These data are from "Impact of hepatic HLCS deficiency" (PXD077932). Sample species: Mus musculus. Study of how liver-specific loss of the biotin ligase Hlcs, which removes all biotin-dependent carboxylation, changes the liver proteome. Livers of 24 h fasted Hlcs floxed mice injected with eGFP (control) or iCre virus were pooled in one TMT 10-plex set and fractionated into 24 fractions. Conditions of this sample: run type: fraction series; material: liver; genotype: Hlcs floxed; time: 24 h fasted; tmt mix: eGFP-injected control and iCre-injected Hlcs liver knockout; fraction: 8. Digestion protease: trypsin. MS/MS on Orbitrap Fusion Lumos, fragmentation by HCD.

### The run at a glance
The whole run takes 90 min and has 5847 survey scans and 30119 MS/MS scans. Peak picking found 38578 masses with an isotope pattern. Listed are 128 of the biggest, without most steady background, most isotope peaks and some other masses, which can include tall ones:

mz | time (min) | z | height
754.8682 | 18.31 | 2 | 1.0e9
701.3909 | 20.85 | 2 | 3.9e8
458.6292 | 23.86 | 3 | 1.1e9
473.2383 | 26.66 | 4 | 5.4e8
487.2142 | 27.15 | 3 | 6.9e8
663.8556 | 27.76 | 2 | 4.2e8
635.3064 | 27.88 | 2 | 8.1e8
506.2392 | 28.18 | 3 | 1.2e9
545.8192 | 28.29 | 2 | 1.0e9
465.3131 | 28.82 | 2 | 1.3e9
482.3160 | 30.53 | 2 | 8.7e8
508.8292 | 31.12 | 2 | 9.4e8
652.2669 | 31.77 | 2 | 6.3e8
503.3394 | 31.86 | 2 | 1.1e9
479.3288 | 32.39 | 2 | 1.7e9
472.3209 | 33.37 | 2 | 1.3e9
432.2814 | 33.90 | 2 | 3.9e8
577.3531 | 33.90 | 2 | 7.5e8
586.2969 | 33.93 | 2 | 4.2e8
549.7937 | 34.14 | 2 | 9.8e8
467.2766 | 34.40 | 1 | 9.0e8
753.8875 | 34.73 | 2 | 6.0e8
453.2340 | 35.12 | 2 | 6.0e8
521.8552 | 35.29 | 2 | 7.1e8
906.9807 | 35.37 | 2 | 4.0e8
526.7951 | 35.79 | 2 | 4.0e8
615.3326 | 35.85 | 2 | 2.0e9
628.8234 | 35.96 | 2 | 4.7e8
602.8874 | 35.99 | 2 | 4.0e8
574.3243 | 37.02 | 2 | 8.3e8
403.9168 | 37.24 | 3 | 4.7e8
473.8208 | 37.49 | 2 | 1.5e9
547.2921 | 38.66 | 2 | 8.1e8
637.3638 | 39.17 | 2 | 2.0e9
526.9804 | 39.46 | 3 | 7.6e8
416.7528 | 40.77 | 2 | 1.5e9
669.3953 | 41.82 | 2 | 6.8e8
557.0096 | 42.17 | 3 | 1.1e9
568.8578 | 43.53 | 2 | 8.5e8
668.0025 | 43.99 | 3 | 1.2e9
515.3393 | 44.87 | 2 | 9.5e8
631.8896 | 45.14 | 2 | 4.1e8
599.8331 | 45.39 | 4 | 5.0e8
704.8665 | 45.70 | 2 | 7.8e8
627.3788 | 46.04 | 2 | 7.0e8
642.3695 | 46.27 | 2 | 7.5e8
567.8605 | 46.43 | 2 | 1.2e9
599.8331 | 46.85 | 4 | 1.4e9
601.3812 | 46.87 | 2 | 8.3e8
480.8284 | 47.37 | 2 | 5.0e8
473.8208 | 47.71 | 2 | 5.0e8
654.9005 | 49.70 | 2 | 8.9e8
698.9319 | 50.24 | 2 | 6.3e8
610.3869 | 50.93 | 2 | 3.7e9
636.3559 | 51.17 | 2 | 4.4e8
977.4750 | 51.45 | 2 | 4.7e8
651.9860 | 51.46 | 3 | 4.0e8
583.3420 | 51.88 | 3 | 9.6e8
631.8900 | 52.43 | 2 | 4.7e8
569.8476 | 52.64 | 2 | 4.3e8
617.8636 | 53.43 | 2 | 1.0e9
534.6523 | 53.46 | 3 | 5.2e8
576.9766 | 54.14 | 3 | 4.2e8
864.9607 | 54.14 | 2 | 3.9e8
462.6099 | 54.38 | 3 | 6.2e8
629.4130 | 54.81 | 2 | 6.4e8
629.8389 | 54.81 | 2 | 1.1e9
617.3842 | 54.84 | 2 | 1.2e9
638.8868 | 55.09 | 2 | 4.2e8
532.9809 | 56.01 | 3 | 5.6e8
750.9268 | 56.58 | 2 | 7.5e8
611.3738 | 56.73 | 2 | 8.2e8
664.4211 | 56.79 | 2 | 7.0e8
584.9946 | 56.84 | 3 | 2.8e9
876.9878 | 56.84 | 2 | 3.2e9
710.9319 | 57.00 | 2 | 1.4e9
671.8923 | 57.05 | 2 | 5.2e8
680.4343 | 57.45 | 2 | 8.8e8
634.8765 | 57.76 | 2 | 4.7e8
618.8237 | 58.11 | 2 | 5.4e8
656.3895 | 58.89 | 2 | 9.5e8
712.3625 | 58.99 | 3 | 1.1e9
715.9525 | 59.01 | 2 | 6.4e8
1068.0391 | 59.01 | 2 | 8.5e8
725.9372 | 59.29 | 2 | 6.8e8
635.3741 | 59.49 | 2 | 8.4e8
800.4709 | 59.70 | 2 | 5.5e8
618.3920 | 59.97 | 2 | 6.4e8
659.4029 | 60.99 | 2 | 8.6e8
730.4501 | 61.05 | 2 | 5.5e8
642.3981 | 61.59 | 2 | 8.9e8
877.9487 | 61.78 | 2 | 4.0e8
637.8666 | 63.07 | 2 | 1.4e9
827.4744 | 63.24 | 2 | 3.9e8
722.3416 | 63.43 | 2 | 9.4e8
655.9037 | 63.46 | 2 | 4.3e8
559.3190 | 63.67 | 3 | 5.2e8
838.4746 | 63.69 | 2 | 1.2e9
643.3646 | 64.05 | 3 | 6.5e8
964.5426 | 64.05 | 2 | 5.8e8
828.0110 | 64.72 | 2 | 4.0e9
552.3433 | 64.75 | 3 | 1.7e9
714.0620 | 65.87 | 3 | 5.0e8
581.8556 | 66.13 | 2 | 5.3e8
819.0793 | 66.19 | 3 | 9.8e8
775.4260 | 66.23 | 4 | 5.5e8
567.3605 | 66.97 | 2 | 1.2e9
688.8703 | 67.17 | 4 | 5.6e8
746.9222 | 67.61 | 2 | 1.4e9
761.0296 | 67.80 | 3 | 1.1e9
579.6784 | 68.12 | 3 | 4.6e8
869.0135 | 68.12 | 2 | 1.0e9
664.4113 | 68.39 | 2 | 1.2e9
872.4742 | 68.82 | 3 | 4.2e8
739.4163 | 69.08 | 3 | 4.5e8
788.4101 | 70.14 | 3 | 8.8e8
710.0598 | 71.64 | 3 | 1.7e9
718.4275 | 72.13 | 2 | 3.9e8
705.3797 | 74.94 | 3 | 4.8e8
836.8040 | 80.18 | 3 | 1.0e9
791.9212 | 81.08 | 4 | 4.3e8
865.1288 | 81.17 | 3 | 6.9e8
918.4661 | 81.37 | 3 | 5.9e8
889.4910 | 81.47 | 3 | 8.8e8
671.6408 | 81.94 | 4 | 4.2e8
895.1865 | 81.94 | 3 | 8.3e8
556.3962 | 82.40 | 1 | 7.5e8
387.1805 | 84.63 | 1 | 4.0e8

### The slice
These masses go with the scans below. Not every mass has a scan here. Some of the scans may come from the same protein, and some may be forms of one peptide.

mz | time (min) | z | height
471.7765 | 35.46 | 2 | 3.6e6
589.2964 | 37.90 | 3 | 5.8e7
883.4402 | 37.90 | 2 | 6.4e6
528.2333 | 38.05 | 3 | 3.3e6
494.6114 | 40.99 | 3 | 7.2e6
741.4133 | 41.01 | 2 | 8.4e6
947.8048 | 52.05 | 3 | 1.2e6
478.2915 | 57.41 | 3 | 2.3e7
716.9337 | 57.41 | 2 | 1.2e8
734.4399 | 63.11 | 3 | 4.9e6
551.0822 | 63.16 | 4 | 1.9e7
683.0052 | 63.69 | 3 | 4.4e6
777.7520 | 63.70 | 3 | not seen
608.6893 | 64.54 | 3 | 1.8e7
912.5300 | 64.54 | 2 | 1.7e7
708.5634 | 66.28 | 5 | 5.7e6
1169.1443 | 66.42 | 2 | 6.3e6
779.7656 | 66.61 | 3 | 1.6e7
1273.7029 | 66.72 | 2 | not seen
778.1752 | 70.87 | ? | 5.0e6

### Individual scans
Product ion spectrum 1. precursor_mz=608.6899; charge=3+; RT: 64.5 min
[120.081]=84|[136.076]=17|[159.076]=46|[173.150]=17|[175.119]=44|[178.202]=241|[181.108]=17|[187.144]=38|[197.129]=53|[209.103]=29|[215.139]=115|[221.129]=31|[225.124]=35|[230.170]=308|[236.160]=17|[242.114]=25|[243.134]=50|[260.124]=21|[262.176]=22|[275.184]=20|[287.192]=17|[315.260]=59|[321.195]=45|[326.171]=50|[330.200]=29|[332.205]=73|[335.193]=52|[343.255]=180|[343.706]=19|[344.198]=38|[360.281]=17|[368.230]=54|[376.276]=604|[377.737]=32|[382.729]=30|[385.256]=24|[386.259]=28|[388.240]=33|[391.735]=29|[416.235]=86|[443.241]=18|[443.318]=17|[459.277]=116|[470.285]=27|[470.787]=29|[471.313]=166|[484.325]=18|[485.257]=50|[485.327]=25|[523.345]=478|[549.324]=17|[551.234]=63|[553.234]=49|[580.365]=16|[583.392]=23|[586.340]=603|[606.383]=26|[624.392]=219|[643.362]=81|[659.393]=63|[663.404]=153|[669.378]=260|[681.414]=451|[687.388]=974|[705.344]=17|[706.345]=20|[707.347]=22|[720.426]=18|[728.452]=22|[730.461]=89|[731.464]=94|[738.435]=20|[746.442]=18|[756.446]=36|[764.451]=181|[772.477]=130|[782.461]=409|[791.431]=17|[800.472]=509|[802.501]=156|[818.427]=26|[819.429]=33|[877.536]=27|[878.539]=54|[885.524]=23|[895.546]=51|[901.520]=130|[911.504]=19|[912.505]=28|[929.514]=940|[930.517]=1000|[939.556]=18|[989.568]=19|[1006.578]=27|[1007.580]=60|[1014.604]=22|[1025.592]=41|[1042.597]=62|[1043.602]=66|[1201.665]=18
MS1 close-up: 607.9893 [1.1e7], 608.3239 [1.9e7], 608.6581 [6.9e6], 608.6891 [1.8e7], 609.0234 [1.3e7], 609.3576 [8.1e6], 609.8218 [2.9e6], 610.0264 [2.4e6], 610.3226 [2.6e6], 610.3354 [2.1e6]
Marked peaks:
376.28 → y1 +K[+229.1629]
523.35 → y2 +F
262.18 → y2++
624.39 → y3 +T
681.41 → y4 +G
782.46 → y5 +T
391.74 → y5++
895.55 → y6 +I
343.26 → b1 +[+229.1629]-I
471.31 → b2 +Q
586.34 → b3 +D
687.39 → b4 +T
800.47 → b5 +I
929.51 → b6 +E
1042.60 → b7 +I
606.38 → y3-H2O
663.40 → y4-H2O
332.21 → y4-H2O++
764.45 → y5-H2O
382.73 → y5-H2O++
877.54 → y6-H2O
1006.58 → y7-H2O
669.38 → b4-H2O
911.50 → b6-H2O
315.26 → a1
443.32 → a2
659.39 → a4
772.48 → a5
901.52 → a6
1014.60 → a7
159.08 → int(TG)
187.14 → int(TI-CO)
197.13 → int(TI-H2O)
215.14 → int(TI)
225.12 → int(IE-H2O)
242.11 → int(TGT-H2O)
243.13 → int(IE)
260.12 → int(TGT)
120.08 → imm F
230.17 → whole tag
930.52 → b6 iso1
1043.60 → b7 iso1
Top candidate: [+229.1629]-IQDTIEITGTFK[+229.1629]
Certainty: confident

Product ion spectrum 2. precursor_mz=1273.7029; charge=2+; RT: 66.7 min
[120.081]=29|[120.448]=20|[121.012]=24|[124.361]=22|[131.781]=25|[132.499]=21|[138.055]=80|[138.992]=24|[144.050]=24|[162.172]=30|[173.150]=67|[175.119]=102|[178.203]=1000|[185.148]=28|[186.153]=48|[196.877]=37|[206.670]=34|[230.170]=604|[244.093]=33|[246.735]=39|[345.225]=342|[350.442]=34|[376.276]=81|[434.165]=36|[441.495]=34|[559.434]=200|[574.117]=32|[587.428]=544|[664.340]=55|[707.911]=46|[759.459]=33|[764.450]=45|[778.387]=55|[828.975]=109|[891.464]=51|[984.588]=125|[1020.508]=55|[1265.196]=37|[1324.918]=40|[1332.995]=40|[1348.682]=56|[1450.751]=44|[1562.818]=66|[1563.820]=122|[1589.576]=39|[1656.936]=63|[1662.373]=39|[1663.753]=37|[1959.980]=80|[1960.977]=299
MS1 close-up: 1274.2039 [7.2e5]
Marked peaks:
175.12 → y1 +R
345.23 → y3 +LG
664.34 → y6 +FGD
778.39 → y7 +N
891.46 → y8 +I
1020.51 → y9 +E
1348.68 → y12 +SQL
1562.82 → y14 +IT
1959.98 → y18
587.43 → b1 +[+229.1629]-K[+229.1629]
984.59 → b5
559.43 → a1
1265.20 → precursor-NH3++
434.17 → int(NFGD)
120.08 → imm F
230.17 → whole tag
1563.82 → y14 iso1
Top candidate: [+229.1629]-K[+229.1629]PANDITSQLEINFGDLGR
Certainty: confident

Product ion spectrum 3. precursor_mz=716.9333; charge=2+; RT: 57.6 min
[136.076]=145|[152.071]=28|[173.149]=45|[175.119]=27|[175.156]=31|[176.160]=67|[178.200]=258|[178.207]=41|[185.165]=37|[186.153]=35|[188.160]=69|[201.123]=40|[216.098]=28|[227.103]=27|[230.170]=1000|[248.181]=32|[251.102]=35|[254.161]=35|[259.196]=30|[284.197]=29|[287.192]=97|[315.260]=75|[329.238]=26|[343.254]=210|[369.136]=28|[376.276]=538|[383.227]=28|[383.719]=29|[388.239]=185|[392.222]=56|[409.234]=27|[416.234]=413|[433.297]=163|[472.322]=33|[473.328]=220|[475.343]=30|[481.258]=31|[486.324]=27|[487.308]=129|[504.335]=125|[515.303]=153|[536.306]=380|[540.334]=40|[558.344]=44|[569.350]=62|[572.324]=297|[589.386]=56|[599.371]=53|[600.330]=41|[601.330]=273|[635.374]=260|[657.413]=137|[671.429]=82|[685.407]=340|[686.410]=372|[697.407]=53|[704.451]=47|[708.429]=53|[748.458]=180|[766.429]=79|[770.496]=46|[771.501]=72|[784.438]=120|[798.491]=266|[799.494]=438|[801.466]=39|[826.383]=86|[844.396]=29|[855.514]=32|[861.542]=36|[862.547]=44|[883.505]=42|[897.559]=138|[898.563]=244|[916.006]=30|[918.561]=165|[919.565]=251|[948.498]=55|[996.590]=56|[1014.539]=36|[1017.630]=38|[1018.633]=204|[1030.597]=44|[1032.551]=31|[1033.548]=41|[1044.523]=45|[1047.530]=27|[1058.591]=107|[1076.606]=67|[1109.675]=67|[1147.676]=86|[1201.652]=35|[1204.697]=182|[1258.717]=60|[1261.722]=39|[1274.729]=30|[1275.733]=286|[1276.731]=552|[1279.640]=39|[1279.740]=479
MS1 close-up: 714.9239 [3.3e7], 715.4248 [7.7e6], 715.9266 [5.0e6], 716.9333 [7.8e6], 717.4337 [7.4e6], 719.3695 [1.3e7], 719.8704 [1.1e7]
Marked peaks:
376.28 → y1 +K[+229.1629]
536.31 → y2 +C[+57.0215]
635.37 → y3 +V
748.46 → y4 +L
861.54 → y5 +L
918.56 → y6 +G
1017.63 → y7 +V
287.19 → b1 +[+229.1629]-G
416.23 → b2 +E
515.30 → b3 +V
572.32 → b4 +G
685.41 → b5 +L
798.49 → b6 +L
897.56 → b7 +V
259.20 → a1
388.24 → a2
487.31 → a3
657.41 → a5
770.50 → a6
284.20 → int(GLL)
230.17 → whole tag
Top candidate: [+229.1629]-GEVGLLVC[+57.0215]K[+229.1629]
Certainty: confident

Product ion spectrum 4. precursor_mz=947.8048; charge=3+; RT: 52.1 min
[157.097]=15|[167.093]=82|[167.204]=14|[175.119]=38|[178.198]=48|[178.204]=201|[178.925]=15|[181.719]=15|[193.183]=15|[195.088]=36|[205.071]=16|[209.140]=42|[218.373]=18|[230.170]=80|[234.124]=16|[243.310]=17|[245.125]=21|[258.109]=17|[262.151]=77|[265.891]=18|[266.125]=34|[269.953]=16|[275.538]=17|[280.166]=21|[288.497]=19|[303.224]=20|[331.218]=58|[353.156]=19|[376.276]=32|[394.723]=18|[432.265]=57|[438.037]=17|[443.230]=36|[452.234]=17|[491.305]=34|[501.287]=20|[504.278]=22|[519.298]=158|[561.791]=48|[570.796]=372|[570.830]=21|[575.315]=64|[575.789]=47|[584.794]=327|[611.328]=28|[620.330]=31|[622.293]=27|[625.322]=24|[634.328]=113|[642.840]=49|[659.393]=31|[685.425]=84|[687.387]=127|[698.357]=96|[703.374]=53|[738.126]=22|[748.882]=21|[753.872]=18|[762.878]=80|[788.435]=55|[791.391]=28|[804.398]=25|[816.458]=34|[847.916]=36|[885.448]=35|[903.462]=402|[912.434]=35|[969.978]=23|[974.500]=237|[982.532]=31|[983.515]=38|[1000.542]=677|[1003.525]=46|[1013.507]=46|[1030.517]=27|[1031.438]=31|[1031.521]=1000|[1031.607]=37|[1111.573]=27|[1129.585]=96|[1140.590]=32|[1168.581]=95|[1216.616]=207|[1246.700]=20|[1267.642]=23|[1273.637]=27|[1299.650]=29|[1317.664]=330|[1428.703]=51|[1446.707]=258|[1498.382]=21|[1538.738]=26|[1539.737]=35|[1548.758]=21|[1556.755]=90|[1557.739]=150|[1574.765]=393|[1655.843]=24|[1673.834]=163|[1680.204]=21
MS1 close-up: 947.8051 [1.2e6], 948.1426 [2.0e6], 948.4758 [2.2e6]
Marked peaks:
175.12 → y1 +R
262.15 → y2 +S
504.28 → y4 +LE
575.32 → y5 +A
703.37 → y6 +Q
816.46 → y7 +L
1000.54 → y9 +PS
1129.59 → y10 +E
1216.62 → y11 +S
1317.66 → y12 +T
1446.71 → y13 +E
1574.77 → y14 +Q
1673.83 → y15 +V
331.22 → b1 +[+229.1629]-T
432.27 → b2 +T
519.30 → b3 +S
687.39 → b5 +PA
788.44 → b6 +T
903.46 → b7 +D
974.50 → b8 +A
1031.52 → b9 +G
1168.58 → b10 +H
584.79 → b10++
1267.64 → b11 +V
634.33 → b11++
698.36 → b12++ +Q
762.88 → b13++ +E
245.13 → y2-NH3
982.53 → y9-H2O
983.52 → y9-NH3
1111.57 → y10-H2O
1299.65 → y12-H2O
1428.70 → y13-H2O
1556.76 → y14-H2O
1557.74 → y14-NH3
501.29 → b3-H2O
885.45 → b7-H2O
1013.51 → b9-H2O
575.79 → b10-H2O++
625.32 → b11-H2O++
753.87 → b13-H2O++
804.40 → b14-H2O++
847.92 → b15-H2O++
912.43 → b16-H2O++
303.22 → a1
491.31 → a3
659.39 → a5
1003.53 → a9
1140.59 → a10
167.09 → int(GH-CO)
195.09 → int(GH)
258.11 → int(QE)
266.13 → int(AGH)
230.17 → whole tag
Top candidate: [+229.1629]-TTSPATDAGHVQETSEPSLQALESR
Certainty: confident

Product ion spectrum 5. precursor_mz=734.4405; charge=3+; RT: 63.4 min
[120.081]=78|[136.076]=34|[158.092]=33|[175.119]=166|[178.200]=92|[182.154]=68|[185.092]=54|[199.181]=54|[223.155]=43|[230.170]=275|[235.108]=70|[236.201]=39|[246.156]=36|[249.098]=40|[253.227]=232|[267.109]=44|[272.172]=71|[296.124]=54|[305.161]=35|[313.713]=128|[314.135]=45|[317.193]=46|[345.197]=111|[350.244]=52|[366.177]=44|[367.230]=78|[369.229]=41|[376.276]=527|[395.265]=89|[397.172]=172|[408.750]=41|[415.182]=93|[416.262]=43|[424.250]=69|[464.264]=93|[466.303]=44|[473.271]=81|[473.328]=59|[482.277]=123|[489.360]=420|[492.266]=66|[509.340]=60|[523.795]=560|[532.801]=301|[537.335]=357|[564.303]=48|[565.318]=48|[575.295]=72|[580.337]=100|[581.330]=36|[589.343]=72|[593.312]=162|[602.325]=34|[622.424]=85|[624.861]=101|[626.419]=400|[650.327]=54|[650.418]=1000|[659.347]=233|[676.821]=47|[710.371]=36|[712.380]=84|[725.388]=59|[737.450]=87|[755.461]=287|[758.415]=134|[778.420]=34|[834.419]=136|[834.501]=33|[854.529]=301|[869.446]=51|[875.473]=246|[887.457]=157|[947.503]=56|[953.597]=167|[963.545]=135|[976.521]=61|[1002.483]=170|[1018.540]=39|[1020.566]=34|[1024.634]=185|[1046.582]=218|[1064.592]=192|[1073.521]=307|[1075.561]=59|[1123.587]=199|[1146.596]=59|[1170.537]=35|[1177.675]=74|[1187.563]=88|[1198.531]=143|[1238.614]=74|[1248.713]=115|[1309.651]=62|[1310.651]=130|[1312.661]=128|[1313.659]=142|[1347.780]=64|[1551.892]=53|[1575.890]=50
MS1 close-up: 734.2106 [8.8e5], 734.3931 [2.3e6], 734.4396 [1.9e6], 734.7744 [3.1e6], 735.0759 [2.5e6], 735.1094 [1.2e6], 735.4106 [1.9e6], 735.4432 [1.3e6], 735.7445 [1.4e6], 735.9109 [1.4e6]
Marked peaks:
376.28 → y1 +K[+229.1629]
489.36 → y2 +I
626.42 → y3 +H
313.71 → y3++
755.46 → y4 +E
854.53 → y5 +V
953.60 → y6 +V
1024.63 → y7 +A
1551.89 → y12
367.23 → b1 +[+229.1629]-H
424.25 → b2 +G
537.34 → b3 +L
650.42 → b4 +L
834.50 → b6 +PS
963.55 → b7 +E
482.28 → b7++
1064.59 → b8 +T
532.80 → b8++
1177.68 → b9 +I
589.34 → b9++
1248.71 → b10 +A
624.86 → b10++
1347.78 → b11 +V
1575.89 → b13 +VE
737.45 → y4-H2O
369.23 → y4-H2O++
408.75 → b6-H2O++
473.27 → b7-H2O++
1046.58 → b8-H2O
523.80 → b8-H2O++
580.34 → b9-H2O++
509.34 → a3
622.42 → a4
185.09 → int(PS)
249.10 → int(EH-H2O)
267.11 → int(EH)
296.12 → int(PSE-H2O)
314.14 → int(PSE)
366.18 → int(VEH)
415.18 → int(PSET)
230.17 → whole tag
Top candidate: [+229.1629]-HGLLPSETIAVVEHIK[+229.1629]
Certainty: confident

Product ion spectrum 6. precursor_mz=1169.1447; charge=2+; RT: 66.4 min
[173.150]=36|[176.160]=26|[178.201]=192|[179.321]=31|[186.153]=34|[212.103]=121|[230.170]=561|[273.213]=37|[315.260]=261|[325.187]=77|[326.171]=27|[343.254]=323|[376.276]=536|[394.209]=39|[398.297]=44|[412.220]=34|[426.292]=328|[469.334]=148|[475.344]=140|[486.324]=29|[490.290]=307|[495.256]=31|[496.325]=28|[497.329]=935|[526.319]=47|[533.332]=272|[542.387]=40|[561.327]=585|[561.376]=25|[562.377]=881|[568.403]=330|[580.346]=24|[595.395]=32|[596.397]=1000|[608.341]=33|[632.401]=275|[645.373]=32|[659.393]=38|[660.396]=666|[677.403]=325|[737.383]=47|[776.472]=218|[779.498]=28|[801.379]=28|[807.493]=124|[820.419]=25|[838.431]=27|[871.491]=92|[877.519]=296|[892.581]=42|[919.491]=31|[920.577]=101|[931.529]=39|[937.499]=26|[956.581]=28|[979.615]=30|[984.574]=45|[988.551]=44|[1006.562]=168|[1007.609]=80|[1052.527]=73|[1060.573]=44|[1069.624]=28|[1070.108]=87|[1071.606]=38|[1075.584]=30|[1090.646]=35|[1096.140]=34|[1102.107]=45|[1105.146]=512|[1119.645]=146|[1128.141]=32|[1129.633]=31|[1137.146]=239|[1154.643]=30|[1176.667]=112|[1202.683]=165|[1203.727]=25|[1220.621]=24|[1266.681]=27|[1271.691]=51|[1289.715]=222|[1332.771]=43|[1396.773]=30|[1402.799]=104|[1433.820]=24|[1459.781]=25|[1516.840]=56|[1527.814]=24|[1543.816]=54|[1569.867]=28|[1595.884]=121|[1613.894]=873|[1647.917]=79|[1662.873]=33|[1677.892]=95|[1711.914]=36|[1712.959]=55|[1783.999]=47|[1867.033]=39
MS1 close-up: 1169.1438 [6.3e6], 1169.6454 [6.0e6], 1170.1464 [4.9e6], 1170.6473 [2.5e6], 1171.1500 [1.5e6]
Marked peaks:
376.28 → y1 +K[+229.1629]
475.34 → y2 +V
562.38 → y3 +S
677.40 → y4 +D
776.47 → y5 +V
877.52 → y6 +T
1006.56 → y7 +E
1119.65 → y8 +L
1266.68 → y9 +M[+15.9949]
1677.89 → y13
343.25 → b1 +[+229.1629]-L
490.29 → b2 +M[+15.9949]
561.33 → b3 +A
660.40 → b4 +V
871.49 → b6 +PN
984.57 → b7 +L
1071.61 → b8 +S
659.39 → y4-H2O
988.55 → y7-H2O
1202.68 → y9-CH4SO
1289.72 → y10-CH4SO
1402.80 → y11-CH4SO
1516.84 → y12-CH4SO
1613.89 → y13-CH4SO
1712.96 → y14-CH4SO
1784.00 → y15-CH4SO
426.29 → b2-CH4SO
497.33 → b3-CH4SO
596.40 → b4-CH4SO
807.49 → b6-CH4SO
920.58 → b7-CH4SO
1007.61 → b8-CH4SO
1154.64 → b9-CH4SO
1396.77 → b11-CH4SO
1543.82 → b12-H2O
1711.91 → b14-CH4SO
315.26 → a1
533.33 → a3
632.40 → a4
956.58 → a7
1137.15 → precursor-CH4SO++
325.19 → int(PNL)
412.22 → int(PNLS)
230.17 → whole tag
Top candidate: [+229.1629]-LM[+15.9949]AVPNLSM[+15.9949]LETVDSVK[+229.1629]
Certainty: confident

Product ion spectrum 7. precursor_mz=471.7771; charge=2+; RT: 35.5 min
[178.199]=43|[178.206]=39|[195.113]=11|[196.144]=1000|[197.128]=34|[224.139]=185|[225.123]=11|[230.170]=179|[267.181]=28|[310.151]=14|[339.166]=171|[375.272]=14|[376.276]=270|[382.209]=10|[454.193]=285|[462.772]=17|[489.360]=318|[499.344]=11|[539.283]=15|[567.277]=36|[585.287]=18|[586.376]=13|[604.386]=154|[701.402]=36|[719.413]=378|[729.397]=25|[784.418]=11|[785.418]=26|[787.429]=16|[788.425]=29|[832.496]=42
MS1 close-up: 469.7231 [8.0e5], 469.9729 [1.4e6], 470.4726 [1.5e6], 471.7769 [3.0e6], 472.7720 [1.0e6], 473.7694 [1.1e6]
Marked peaks: nothing assigned
Top candidate: unassigned

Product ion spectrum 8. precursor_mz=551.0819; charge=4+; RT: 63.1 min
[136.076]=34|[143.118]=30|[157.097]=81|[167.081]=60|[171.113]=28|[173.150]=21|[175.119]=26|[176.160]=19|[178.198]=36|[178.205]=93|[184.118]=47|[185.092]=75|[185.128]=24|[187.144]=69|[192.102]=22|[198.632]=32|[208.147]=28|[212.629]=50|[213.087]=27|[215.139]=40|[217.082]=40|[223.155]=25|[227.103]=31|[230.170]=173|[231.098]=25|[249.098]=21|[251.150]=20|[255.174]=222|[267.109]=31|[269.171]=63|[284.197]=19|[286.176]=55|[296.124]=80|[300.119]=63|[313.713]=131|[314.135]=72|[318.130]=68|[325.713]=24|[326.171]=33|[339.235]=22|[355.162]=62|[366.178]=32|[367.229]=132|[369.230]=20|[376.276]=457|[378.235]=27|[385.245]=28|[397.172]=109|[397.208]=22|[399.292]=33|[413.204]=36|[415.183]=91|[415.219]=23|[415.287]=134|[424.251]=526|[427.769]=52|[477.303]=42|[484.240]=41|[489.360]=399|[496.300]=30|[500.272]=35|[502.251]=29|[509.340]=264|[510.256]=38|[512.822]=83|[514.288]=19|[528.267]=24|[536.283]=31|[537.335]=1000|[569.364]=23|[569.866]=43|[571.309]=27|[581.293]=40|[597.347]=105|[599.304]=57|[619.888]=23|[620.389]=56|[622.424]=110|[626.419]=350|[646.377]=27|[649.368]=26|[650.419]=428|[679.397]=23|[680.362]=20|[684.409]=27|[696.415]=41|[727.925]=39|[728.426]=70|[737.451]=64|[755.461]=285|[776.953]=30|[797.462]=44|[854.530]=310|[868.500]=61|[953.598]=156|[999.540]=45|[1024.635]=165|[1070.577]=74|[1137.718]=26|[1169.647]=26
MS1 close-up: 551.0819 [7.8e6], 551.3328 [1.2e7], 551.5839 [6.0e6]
The same neutral mass as scan 5, at another charge and at about the same time. Shared peaks include that scan's y1, y2, y3, y3++, y4, y5, y6 and y7.
Marked peaks:
376.28 → y1 +K[+229.1629]
489.36 → y2 +I
626.42 → y3 +H
313.71 → y3++
755.46 → y4 +E
378.24 → y4++
854.53 → y5 +V
427.77 → y5++
953.60 → y6 +V
477.30 → y6++
1024.64 → y7 +A
512.82 → y7++
1137.72 → y8 +I
569.36 → y8++
619.89 → y9++ +T
684.41 → y10++ +E
727.93 → y11++ +S
367.23 → b1 +[+229.1629]-H
184.12 → b1++
424.25 → b2 +G
212.63 → b2++
537.34 → b3 +L
269.17 → b3++
650.42 → b4 +L
325.71 → b4++
737.45 → y4-H2O
369.23 → y4-H2O++
339.24 → a1
509.34 → a3
622.42 → a4
143.12 → int(GL-CO)
157.10 → int(PS-CO)
167.08 → int(PS-H2O)
171.11 → int(GL)
185.09 → int(PS)
185.13 → int(IA)
187.14 → int(TI-CO)
213.09 → int(ET-H2O)
215.14 → int(TI)
217.08 → int(SE)
223.16 → int(HI-CO)
231.10 → int(ET)
249.10 → int(EH-H2O)
251.15 → int(HI)
267.11 → int(EH)
284.20 → int(GLL)
286.18 → int(TIA)
296.12 → int(PSE-H2O)
300.12 → int(SET-H2O)
314.14 → int(PSE)
318.13 → int(SET)
366.18 → int(VEH)
385.25 → int(TIAV)
415.18 → int(PSET)
415.22 → int(ETIA)
528.27 → int(PSETI)
599.30 → int(PSETIA)
230.17 → whole tag
Top candidate: [+229.1629]-HGLLPSETIAVVEHIK[+229.1629]
Certainty: confident

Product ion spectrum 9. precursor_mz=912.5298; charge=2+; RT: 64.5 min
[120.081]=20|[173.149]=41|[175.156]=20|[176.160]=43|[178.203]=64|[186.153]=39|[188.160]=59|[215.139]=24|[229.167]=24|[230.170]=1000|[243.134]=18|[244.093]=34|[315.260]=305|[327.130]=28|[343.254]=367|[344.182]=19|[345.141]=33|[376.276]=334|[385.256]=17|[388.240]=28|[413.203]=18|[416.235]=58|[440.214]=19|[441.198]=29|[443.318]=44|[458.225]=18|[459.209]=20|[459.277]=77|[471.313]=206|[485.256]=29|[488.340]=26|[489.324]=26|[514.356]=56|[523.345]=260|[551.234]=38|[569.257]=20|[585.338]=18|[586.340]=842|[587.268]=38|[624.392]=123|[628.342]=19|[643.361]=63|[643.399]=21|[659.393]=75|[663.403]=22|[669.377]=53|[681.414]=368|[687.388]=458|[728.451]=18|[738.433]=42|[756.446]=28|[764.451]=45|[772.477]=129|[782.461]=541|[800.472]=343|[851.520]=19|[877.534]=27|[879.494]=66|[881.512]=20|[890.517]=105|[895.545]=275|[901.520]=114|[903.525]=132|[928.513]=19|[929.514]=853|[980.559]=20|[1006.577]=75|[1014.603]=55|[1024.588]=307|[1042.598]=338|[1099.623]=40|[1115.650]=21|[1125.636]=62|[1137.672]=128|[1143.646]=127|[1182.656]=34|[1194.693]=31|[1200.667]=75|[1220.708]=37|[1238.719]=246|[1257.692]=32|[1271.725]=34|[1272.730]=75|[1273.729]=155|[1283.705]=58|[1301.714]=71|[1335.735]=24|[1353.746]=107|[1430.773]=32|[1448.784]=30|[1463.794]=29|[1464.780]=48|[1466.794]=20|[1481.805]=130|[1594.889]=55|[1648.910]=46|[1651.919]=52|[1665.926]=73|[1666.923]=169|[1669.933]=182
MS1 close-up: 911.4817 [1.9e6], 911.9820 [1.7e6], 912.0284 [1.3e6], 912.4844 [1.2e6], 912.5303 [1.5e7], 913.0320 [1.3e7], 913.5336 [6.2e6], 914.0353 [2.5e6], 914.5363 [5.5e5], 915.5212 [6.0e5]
Same neutral mass as scan 1, in a different charge state and at about the same time. Shared peaks include that scan's b6, b7, y1, y2, y3, y4, y5 and y6.
Marked peaks:
376.28 → y1 +K[+229.1629]
523.35 → y2 +F
624.39 → y3 +T
681.41 → y4 +G
782.46 → y5 +T
895.55 → y6 +I
1024.59 → y7 +E
1137.67 → y8 +I
1238.72 → y9 +T
1353.75 → y10 +D
1481.81 → y11 +Q
343.25 → b1 +[+229.1629]-I
471.31 → b2 +Q
586.34 → b3 +D
687.39 → b4 +T
800.47 → b5 +I
929.51 → b6 +E
1042.60 → b7 +I
1143.65 → b8 +T
1200.67 → b9 +G
1301.71 → b10 +T
1448.78 → b11 +F
663.40 → y4-H2O
764.45 → y5-H2O
877.53 → y6-H2O
1006.58 → y7-H2O
1220.71 → y9-H2O
1335.74 → y10-H2O
1463.79 → y11-H2O
1464.78 → y11-NH3
669.38 → b4-H2O
1125.64 → b8-H2O
1182.66 → b9-H2O
1283.71 → b10-H2O
1430.77 → b11-H2O
315.26 → a1
443.32 → a2
659.39 → a4
772.48 → a5
901.52 → a6
1014.60 → a7
1115.65 → a8
903.53 → precursor-H2O++
215.14 → int(TI)
243.13 → int(IE)
244.09 → int(QD)
327.13 → int(QDT-H2O)
344.18 → int(TIE)
345.14 → int(QDT)
458.23 → int(QDTI)
459.21 → int(DTIE)
120.08 → imm F
230.17 → whole tag
Top candidate: [+229.1629]-IQDTIEITGTFK[+229.1629]
Certainty: confident

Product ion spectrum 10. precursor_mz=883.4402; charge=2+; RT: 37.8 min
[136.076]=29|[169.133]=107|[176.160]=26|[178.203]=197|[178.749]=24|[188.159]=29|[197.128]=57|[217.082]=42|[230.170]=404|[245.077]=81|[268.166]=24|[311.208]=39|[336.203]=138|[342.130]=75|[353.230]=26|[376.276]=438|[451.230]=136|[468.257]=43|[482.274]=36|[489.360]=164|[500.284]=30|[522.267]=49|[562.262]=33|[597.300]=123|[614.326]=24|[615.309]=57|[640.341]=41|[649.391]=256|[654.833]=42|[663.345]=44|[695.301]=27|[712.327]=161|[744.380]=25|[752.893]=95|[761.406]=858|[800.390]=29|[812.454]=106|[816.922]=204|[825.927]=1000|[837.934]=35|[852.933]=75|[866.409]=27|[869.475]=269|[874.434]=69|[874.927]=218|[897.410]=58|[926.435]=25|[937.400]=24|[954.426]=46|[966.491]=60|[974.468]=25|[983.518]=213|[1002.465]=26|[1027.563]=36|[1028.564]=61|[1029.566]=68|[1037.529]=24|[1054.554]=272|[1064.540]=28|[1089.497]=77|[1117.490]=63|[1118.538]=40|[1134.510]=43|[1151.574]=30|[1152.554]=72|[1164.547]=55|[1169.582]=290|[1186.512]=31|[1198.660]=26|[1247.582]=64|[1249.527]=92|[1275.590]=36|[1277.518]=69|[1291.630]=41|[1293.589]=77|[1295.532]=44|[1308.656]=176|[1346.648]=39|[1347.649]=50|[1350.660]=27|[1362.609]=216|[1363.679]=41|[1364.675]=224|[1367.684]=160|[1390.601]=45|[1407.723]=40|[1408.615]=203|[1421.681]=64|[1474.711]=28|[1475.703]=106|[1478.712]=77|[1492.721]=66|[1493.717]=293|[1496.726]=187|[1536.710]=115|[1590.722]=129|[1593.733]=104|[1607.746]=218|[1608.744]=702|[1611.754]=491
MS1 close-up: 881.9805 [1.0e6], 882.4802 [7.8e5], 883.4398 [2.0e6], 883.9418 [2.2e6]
Marked peaks:
376.28 → y1 +K[+229.1629]
489.36 → y2 +I
649.39 → y3 +C[+57.0215]
812.45 → y4 +Y
869.48 → y5 +G
983.52 → y6 +N
1054.55 → y7 +A
1169.58 → y8 +D
663.35 → y9++ +R
761.41 → y11++ +PV
825.93 → y12++ +E
245.08 → b2 +DE
342.13 → b3 +P
597.30 → b5 +VR
712.33 → b6 +D
897.41 → b8 +AN
954.43 → b9 +G
1117.49 → b10 +Y
1277.52 → b11 +C[+57.0215]
1390.60 → b12 +I
966.49 → y6-NH3
1037.53 → y7-NH3
1151.57 → y8-H2O
1152.55 → y8-NH3
1308.66 → y9-NH3
654.83 → y9-NH3++
1407.72 → y10-NH3
752.89 → y11-NH3++
816.92 → y12-H2O++
695.30 → b6-NH3
937.40 → b9-NH3
217.08 → a2
926.44 → a9
1089.50 → a10
1249.53 → a11
1362.61 → a12
874.43 → precursor-H2O++
874.93 → precursor-NH3++
169.13 → int(PV-CO)
197.13 → int(PV)
353.23 → int(PVR)
468.26 → int(PVRD)
482.27 → int(EPVR)
136.08 → imm Y
230.17 → whole tag
Top candidate: DEPVRDANGYC[+57.0215]IK[+229.1629]
Certainty: confident

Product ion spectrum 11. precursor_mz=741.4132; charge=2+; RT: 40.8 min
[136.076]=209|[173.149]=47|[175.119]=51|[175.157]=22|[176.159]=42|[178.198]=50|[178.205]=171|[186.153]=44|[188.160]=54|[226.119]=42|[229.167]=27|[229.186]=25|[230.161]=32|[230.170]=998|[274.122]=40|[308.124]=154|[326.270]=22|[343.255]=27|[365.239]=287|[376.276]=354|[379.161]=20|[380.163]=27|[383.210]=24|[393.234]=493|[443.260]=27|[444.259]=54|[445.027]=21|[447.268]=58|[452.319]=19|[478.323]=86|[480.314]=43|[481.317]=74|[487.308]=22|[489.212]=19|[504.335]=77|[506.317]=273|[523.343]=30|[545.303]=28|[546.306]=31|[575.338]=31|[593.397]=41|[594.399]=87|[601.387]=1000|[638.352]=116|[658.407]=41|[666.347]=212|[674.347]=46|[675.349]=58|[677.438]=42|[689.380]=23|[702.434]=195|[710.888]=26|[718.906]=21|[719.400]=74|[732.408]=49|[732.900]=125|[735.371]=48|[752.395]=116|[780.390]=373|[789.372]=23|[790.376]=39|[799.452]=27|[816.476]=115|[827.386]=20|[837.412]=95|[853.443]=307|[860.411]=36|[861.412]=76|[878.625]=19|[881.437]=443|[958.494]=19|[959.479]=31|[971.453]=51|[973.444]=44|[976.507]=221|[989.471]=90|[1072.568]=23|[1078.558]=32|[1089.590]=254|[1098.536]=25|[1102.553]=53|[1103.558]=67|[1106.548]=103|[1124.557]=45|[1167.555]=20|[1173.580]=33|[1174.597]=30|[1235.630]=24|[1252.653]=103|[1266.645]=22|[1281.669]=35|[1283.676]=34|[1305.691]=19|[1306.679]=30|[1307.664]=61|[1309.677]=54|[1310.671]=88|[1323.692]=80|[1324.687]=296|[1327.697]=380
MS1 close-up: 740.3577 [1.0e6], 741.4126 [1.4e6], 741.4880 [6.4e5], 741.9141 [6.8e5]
Marked peaks:
376.28 → y1 +K[+229.1629]
504.34 → y2 +Q
601.39 → y3 +P
702.43 → y4 +T
816.48 → y5 +N
976.51 → y6 +C[+57.0215]
1089.59 → y7 +L
545.30 → y7++
393.23 → b1 +[+229.1629]-Y
506.32 → b2 +L
666.35 → b3 +C[+57.0215]
780.39 → b4 +N
881.44 → b5 +T
1106.55 → b7 +PQ
487.31 → y2-NH3
799.45 → y5-NH3
958.49 → y6-H2O
959.48 → y6-NH3
1072.57 → y7-NH3
365.24 → a1
478.32 → a2
638.35 → a3
752.40 → a4
853.44 → a5
1078.56 → a7
732.41 → precursor-H2O++
732.90 → precursor-NH3++
226.12 → int(PQ)
274.12 → int(LC[+57.0215])
489.21 → int(LC[+57.0215]NT)
136.08 → imm Y
230.17 → whole tag
Top candidate: [+229.1629]-YLC[+57.0215]NTPQK[+229.1629]
Certainty: confident

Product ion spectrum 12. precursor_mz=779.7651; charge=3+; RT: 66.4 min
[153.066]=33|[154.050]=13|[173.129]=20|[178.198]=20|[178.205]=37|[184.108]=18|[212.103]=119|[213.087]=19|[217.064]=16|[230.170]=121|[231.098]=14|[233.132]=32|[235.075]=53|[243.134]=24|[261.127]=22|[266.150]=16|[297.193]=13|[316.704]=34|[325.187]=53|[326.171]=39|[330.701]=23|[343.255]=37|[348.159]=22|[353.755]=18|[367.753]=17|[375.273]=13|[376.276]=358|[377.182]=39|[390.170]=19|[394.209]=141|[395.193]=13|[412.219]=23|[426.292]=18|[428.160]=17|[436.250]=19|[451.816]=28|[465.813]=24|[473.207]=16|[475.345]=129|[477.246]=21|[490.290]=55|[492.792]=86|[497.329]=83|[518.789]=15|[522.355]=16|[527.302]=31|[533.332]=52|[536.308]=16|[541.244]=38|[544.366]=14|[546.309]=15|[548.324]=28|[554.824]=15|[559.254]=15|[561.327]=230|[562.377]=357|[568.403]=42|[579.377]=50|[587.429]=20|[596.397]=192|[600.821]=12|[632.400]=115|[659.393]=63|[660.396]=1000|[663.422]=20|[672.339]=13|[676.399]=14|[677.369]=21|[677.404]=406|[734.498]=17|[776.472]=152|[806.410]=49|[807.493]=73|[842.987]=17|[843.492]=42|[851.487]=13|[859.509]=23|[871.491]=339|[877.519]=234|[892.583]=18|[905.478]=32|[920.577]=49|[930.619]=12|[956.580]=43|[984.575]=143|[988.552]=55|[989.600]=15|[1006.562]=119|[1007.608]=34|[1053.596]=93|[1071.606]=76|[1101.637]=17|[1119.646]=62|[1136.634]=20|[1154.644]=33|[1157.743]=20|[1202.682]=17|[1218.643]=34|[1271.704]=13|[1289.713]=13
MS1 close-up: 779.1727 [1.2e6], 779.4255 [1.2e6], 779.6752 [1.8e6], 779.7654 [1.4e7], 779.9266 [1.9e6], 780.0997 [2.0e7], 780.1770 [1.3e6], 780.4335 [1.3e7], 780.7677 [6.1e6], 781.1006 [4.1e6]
Same neutral mass as scan 6, in a different charge state and at about the same time. The peaks in common include that scan's y1, y2, y3, y4, y5, y6, y7 and y8.
Marked peaks:
376.28 → y1 +K[+229.1629]
475.35 → y2 +V
562.38 → y3 +S
677.40 → y4 +D
776.47 → y5 +V
877.52 → y6 +T
1006.56 → y7 +E
1119.65 → y8 +L
343.26 → b1 +[+229.1629]-L
490.29 → b2 +M[+15.9949]
561.33 → b3 +A
660.40 → b4 +V
871.49 → b6 +PN
984.58 → b7 +L
1071.61 → b8 +S
1218.64 → b9 +M[+15.9949]
544.37 → y3-H2O
659.39 → y4-H2O
859.51 → y6-H2O
988.55 → y7-H2O
1101.64 → y8-H2O
1202.68 → y9-CH4SO
1289.71 → y10-CH4SO
426.29 → b2-CH4SO
497.33 → b3-CH4SO
596.40 → b4-CH4SO
807.49 → b6-CH4SO
920.58 → b7-CH4SO
1007.61 → b8-CH4SO
1053.60 → b8-H2O
1154.64 → b9-CH4SO
533.33 → a3
632.40 → a4
843.49 → a6
956.58 → a7
184.11 → int(PN-CO)
212.10 → int(PN)
213.09 → int(ET-H2O)
217.06 → int(SM[+15.9949]-H2O)
231.10 → int(ET)
233.13 → int(M[+15.9949]L-CO)
235.08 → int(SM[+15.9949])
243.13 → int(LE)
261.13 → int(M[+15.9949]L)
325.19 → int(PNL)
348.16 → int(LSM[+15.9949])
390.17 → int(M[+15.9949]LE)
412.22 → int(PNLS)
559.25 → int(PNLSM[+15.9949])
672.34 → int(PNLSM[+15.9949]L)
230.17 → whole tag
Top candidate: [+229.1629]-LM[+15.9949]AVPNLSM[+15.9949]LETVDSVK[+229.1629]
Certainty: confident

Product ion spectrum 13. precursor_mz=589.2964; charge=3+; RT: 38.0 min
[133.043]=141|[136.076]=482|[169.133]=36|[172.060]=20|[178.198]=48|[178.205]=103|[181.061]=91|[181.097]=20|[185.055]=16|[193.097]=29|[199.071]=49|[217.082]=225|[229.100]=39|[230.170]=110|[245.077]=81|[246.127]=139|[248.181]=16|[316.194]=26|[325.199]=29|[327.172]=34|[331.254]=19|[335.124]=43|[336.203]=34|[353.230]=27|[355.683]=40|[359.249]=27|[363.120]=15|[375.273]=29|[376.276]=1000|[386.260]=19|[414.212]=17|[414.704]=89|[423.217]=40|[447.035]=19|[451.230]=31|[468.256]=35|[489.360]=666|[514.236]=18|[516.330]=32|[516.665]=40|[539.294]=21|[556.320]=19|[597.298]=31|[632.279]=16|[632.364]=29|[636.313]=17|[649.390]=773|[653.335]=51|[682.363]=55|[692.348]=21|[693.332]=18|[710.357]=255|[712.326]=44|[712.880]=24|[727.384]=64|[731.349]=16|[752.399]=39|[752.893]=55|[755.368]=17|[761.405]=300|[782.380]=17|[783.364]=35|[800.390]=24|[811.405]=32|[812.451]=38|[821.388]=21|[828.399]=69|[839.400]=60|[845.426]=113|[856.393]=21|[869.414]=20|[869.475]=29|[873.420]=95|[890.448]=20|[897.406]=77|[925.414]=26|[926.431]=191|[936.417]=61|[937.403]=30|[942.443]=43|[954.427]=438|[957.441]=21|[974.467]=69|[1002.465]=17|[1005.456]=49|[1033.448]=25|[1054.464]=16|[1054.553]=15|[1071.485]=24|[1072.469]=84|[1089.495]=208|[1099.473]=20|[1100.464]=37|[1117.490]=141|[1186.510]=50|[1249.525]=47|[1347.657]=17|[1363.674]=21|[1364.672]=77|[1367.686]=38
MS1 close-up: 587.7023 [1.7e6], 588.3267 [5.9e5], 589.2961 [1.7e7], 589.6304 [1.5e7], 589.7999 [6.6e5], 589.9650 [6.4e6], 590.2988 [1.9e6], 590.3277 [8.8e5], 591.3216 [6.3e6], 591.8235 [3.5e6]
The same neutral mass as scan 10, in a different charge state and at about the same time. Shared peaks include scan 10's b10, y1, y2, y3, y4, y5, y7 and y11++.
Marked peaks:
376.28 → y1 +K[+229.1629]
489.36 → y2 +I
649.39 → y3 +C[+57.0215]
325.20 → y3++
812.45 → y4 +Y
869.48 → y5 +G
1054.55 → y7 +AN
712.88 → y10++ +VRD
761.41 → y11++ +P
245.08 → b2 +DE
597.30 → b5 +PVR
712.33 → b6 +D
783.36 → b7 +A
897.41 → b8 +N
954.43 → b9 +G
1117.49 → b10 +Y
359.25 → y1-NH3
632.36 → y3-NH3
752.40 → y11-H2O++
752.89 → y11-NH3++
936.42 → b9-H2O
937.40 → b9-NH3
1099.47 → b10-H2O
1100.46 → b10-NH3
217.08 → a2
755.37 → a7
869.41 → a8
926.43 → a9
1089.50 → a10
353.23 → int(PVR)
468.26 → int(PVRD)
539.29 → int(PVRDA)
653.34 → int(PVRDAN)
133.04 → imm C(cam)
136.08 → imm Y
230.17 → whole tag
Top candidate: DEPVRDANGYC[+57.0215]IK[+229.1629]
Certainty: confident

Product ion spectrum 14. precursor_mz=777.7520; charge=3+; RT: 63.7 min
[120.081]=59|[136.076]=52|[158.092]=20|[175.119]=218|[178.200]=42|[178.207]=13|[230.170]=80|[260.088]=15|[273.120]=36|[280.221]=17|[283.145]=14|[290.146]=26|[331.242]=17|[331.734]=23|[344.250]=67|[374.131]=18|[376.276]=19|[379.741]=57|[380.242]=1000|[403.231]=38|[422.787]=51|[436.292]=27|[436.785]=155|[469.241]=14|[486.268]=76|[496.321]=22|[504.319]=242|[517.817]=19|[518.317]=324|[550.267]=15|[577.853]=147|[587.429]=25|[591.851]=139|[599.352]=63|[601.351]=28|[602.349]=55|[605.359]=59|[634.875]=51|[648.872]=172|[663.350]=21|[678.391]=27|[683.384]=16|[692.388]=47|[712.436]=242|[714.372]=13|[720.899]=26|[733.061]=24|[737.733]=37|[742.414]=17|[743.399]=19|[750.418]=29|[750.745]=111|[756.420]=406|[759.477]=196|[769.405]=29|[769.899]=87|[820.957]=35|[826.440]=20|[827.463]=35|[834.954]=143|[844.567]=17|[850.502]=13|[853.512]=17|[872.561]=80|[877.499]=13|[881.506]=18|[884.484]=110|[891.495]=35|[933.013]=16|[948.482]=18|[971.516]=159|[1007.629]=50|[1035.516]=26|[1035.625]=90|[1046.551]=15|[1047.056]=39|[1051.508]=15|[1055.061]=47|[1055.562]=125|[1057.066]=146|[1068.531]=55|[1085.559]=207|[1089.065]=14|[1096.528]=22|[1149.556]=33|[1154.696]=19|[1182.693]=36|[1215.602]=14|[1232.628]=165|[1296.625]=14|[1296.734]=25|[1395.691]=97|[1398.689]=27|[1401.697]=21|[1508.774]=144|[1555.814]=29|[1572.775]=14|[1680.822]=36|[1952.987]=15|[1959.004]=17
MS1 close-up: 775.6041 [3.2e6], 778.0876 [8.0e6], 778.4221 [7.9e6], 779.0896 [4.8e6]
Marked peaks:
175.12 → y1 +R
290.15 → y2 +D
403.23 → y3 +I
550.27 → y4 +M[+15.9949]
663.35 → y5 +L
948.48 → y8 +GDL
1035.52 → y9 +S
1149.56 → y10 +N
1296.63 → y11 +F
1572.78 → y13 +IY
587.43 → b1 +[+229.1629]-K[+229.1629]
759.48 → b3 +GD
380.24 → b3++
872.56 → b4 +I
436.79 → b4++
1035.63 → b5 +Y
518.32 → b5++
1182.69 → b6 +F
591.85 → b6++
1296.73 → b7 +N
648.87 → b7++
692.39 → b8++ +S
720.90 → b9++ +G
1555.81 → b10 +D
834.95 → b11++ +L
891.50 → b12++ +L
158.09 → y1-NH3
273.12 → y2-NH3
486.27 → y4-CH4SO
599.35 → y5-CH4SO
712.44 → y6-CH4SO
827.46 → y7-CH4SO
884.48 → y8-CH4SO
971.52 → y9-CH4SO
1085.56 → y10-CH4SO
1232.63 → y11-CH4SO
1395.69 → y12-CH4SO
1508.77 → y13-CH4SO
1680.82 → y15-CH4SO
683.38 → b8-H2O++
769.41 → b10-H2O++
769.90 → b10-NH3++
826.44 → b11-NH3++
844.57 → a4
1007.63 → a5
1154.70 → a6
756.42 → precursor-CH4SO+++
260.09 → int(SGD)
374.13 → int(NSGD)
120.08 → imm F
136.08 → imm Y
230.17 → whole tag
Top candidate: [+229.1629]-K[+229.1629]GDIYFNSGDLLM[+15.9949]IDR
Certainty: confident

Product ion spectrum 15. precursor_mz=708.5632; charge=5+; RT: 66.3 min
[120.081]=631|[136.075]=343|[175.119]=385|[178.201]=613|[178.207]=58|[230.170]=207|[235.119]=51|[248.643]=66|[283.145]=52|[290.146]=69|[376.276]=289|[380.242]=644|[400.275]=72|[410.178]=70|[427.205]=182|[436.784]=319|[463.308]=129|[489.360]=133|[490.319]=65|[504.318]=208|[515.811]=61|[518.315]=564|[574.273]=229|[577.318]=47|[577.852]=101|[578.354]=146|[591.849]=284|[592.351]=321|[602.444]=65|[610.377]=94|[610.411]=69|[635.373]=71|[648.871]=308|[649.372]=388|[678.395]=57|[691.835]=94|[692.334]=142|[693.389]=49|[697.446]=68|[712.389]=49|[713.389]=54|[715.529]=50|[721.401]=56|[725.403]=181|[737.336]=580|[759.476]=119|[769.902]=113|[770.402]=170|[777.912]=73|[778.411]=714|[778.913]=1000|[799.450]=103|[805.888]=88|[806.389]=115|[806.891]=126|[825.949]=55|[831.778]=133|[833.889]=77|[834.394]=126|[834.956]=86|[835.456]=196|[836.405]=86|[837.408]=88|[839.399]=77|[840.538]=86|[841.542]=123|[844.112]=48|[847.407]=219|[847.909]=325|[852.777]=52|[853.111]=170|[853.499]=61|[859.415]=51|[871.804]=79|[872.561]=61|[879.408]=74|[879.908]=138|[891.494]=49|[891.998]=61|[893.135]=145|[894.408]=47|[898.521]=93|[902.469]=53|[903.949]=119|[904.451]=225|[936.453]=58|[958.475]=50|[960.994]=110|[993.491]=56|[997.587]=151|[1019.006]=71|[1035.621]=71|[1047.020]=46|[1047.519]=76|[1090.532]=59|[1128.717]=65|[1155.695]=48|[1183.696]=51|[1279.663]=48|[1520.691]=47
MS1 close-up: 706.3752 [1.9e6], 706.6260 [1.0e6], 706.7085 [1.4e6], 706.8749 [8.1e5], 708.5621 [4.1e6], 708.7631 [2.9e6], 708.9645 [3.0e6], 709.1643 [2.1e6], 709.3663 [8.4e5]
Compared with scan 14, this peptide measures about 1207.55 Da heavier. Recurring here: that scan's b5, b5++, b6++, b7++, b11++, b12++, y1 and y2.
Marked peaks:
175.12 → y1 +R
290.15 → y2 +D
427.21 → y3 +H
574.27 → y4 +F
737.34 → y5 +Y
836.41 → y6 +V
691.84 → y10++
805.89 → y12++ +ID
879.41 → y13++ +M[+15.9949]
759.48 → b3 +[+229.1629]-K[+229.1629]GD
380.24 → b3++
872.56 → b4 +I
436.78 → b4++
1035.62 → b5 +Y
518.32 → b5++
591.85 → b6++ +F
648.87 → b7++ +N
778.41 → b10++ +SGD
834.96 → b11++ +L
891.49 → b12++ +L
852.78 → b18+++
410.18 → y3-NH3
847.41 → y13-CH4SO++
712.39 → b9-NH3++
769.90 → b10-NH3++
825.95 → b11-H2O++
120.08 → imm F
136.08 → imm Y
230.17 → whole tag
592.35 → b6++ iso1
649.37 → b7++ iso1
692.33 → y10++ iso1
770.40 → b10-NH3++ iso1
778.91 → b10++ iso1
806.39 → y12++ iso1
806.89 → y12++ iso2
837.41 → y6 iso1
847.91 → y13-CH4SO++ iso1
879.91 → y13++ iso1
892.00 → b12++ iso1
Top candidate: [+229.1629]-K[+229.1629]GDIYFNSGDLLM[+15.9949]IDRENFVYFHDR
Certainty: confident
Further peaks fit a co-eluting peptide: [+229.1629]-QAQIEVVPSASALIIK[+229.1629]/3 at m/z 709.11, with y1 376.28, y2 489.36, y3 602.44, y4 715.53, b5 799.45, b6 898.52, b7 997.59, y9 1128.72

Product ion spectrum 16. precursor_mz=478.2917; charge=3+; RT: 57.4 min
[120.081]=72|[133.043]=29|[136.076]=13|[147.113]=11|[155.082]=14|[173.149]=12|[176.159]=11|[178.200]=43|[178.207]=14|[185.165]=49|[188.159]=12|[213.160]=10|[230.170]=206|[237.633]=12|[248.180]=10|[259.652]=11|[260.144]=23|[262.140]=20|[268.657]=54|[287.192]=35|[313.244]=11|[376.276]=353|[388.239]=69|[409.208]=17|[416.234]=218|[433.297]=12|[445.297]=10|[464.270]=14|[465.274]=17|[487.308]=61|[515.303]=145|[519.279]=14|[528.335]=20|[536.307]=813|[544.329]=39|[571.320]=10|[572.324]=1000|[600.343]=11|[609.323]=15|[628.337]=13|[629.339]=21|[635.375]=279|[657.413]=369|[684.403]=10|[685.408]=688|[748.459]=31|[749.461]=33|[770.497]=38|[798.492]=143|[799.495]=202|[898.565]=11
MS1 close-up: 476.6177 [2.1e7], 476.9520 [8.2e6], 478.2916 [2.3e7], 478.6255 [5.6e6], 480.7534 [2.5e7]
Same neutral mass as scan 3, in a different charge state and at about the same time. Shared peaks include that scan's b3, b4, b5, b6, y1, y2, y3 and y4.
Marked peaks:
376.28 → y1 +K[+229.1629]
536.31 → y2 +C[+57.0215]
268.66 → y2++
635.38 → y3 +V
748.46 → y4 +L
287.19 → b1 +[+229.1629]-G
416.23 → b2 +E
515.30 → b3 +V
572.32 → b4 +G
685.41 → b5 +L
798.49 → b6 +L
519.28 → y2-NH3
260.14 → y2-NH3++
388.24 → a2
487.31 → a3
544.33 → a4
657.41 → a5
770.50 → a6
185.17 → int(LV-CO)
213.16 → int(LV)
133.04 → imm C(cam)
230.17 → whole tag
Top candidate: [+229.1629]-GEVGLLVC[+57.0215]K[+229.1629]
Certainty: confident

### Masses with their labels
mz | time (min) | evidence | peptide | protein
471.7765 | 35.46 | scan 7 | unknown | -
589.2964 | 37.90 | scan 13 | DEPVRDANGYC[+57.0215]IK[+229.1629] | Slc27a2
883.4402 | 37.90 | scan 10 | DEPVRDANGYC[+57.0215]IK[+229.1629] | Slc27a2
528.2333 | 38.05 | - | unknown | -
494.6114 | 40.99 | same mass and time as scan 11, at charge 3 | [+229.1629]-YLC[+57.0215]NTPQK[+229.1629] | Slc27a2
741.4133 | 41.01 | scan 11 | [+229.1629]-YLC[+57.0215]NTPQK[+229.1629] | Slc27a2
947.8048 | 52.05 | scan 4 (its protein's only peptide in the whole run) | [+229.1629]-TTSPATDAGHVQETSEPSLQALESR | Aimp2 (rests on one peptide)
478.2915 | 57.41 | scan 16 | [+229.1629]-GEVGLLVC[+57.0215]K[+229.1629] | Slc27a2
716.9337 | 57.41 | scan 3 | [+229.1629]-GEVGLLVC[+57.0215]K[+229.1629] | Slc27a2
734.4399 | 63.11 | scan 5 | [+229.1629]-HGLLPSETIAVVEHIK[+229.1629] | Plpbp
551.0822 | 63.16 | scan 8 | [+229.1629]-HGLLPSETIAVVEHIK[+229.1629] | Plpbp
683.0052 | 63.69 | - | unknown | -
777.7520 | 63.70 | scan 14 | [+229.1629]-K[+229.1629]GDIYFNSGDLLM[+15.9949]IDR | Slc27a2
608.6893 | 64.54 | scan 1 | [+229.1629]-IQDTIEITGTFK[+229.1629] | Slc27a2
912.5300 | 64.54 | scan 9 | [+229.1629]-IQDTIEITGTFK[+229.1629] | Slc27a2
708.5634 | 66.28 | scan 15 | [+229.1629]-K[+229.1629]GDIYFNSGDLLM[+15.9949]IDRENFVYFHDR | Slc27a2
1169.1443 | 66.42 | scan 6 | [+229.1629]-LM[+15.9949]AVPNLSM[+15.9949]LETVDSVK[+229.1629] | Plpbp
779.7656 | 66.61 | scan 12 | [+229.1629]-LM[+15.9949]AVPNLSM[+15.9949]LETVDSVK[+229.1629] | Plpbp
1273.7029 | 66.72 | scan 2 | [+229.1629]-K[+229.1629]PANDITSQLEINFGDLGR | Serbp1
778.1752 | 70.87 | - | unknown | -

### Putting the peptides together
- Scans 1, 3, 9, 10, 11, 13, 14, 15 and 16: 6 peptides of Long-chain fatty acid transport protein 2 (Slc27a2, O35488). These scans cover residues 318-325, 404-416, 420-428, 456-480 and 561-572 of its 620 residues.
- Scans 5, 6, 8 and 12: 2 peptides of Pyridoxal phosphate homeostasis protein (Plpbp, Q9Z2Y8). These scans cover residues 105-121 and 154-169 of its 274 residues.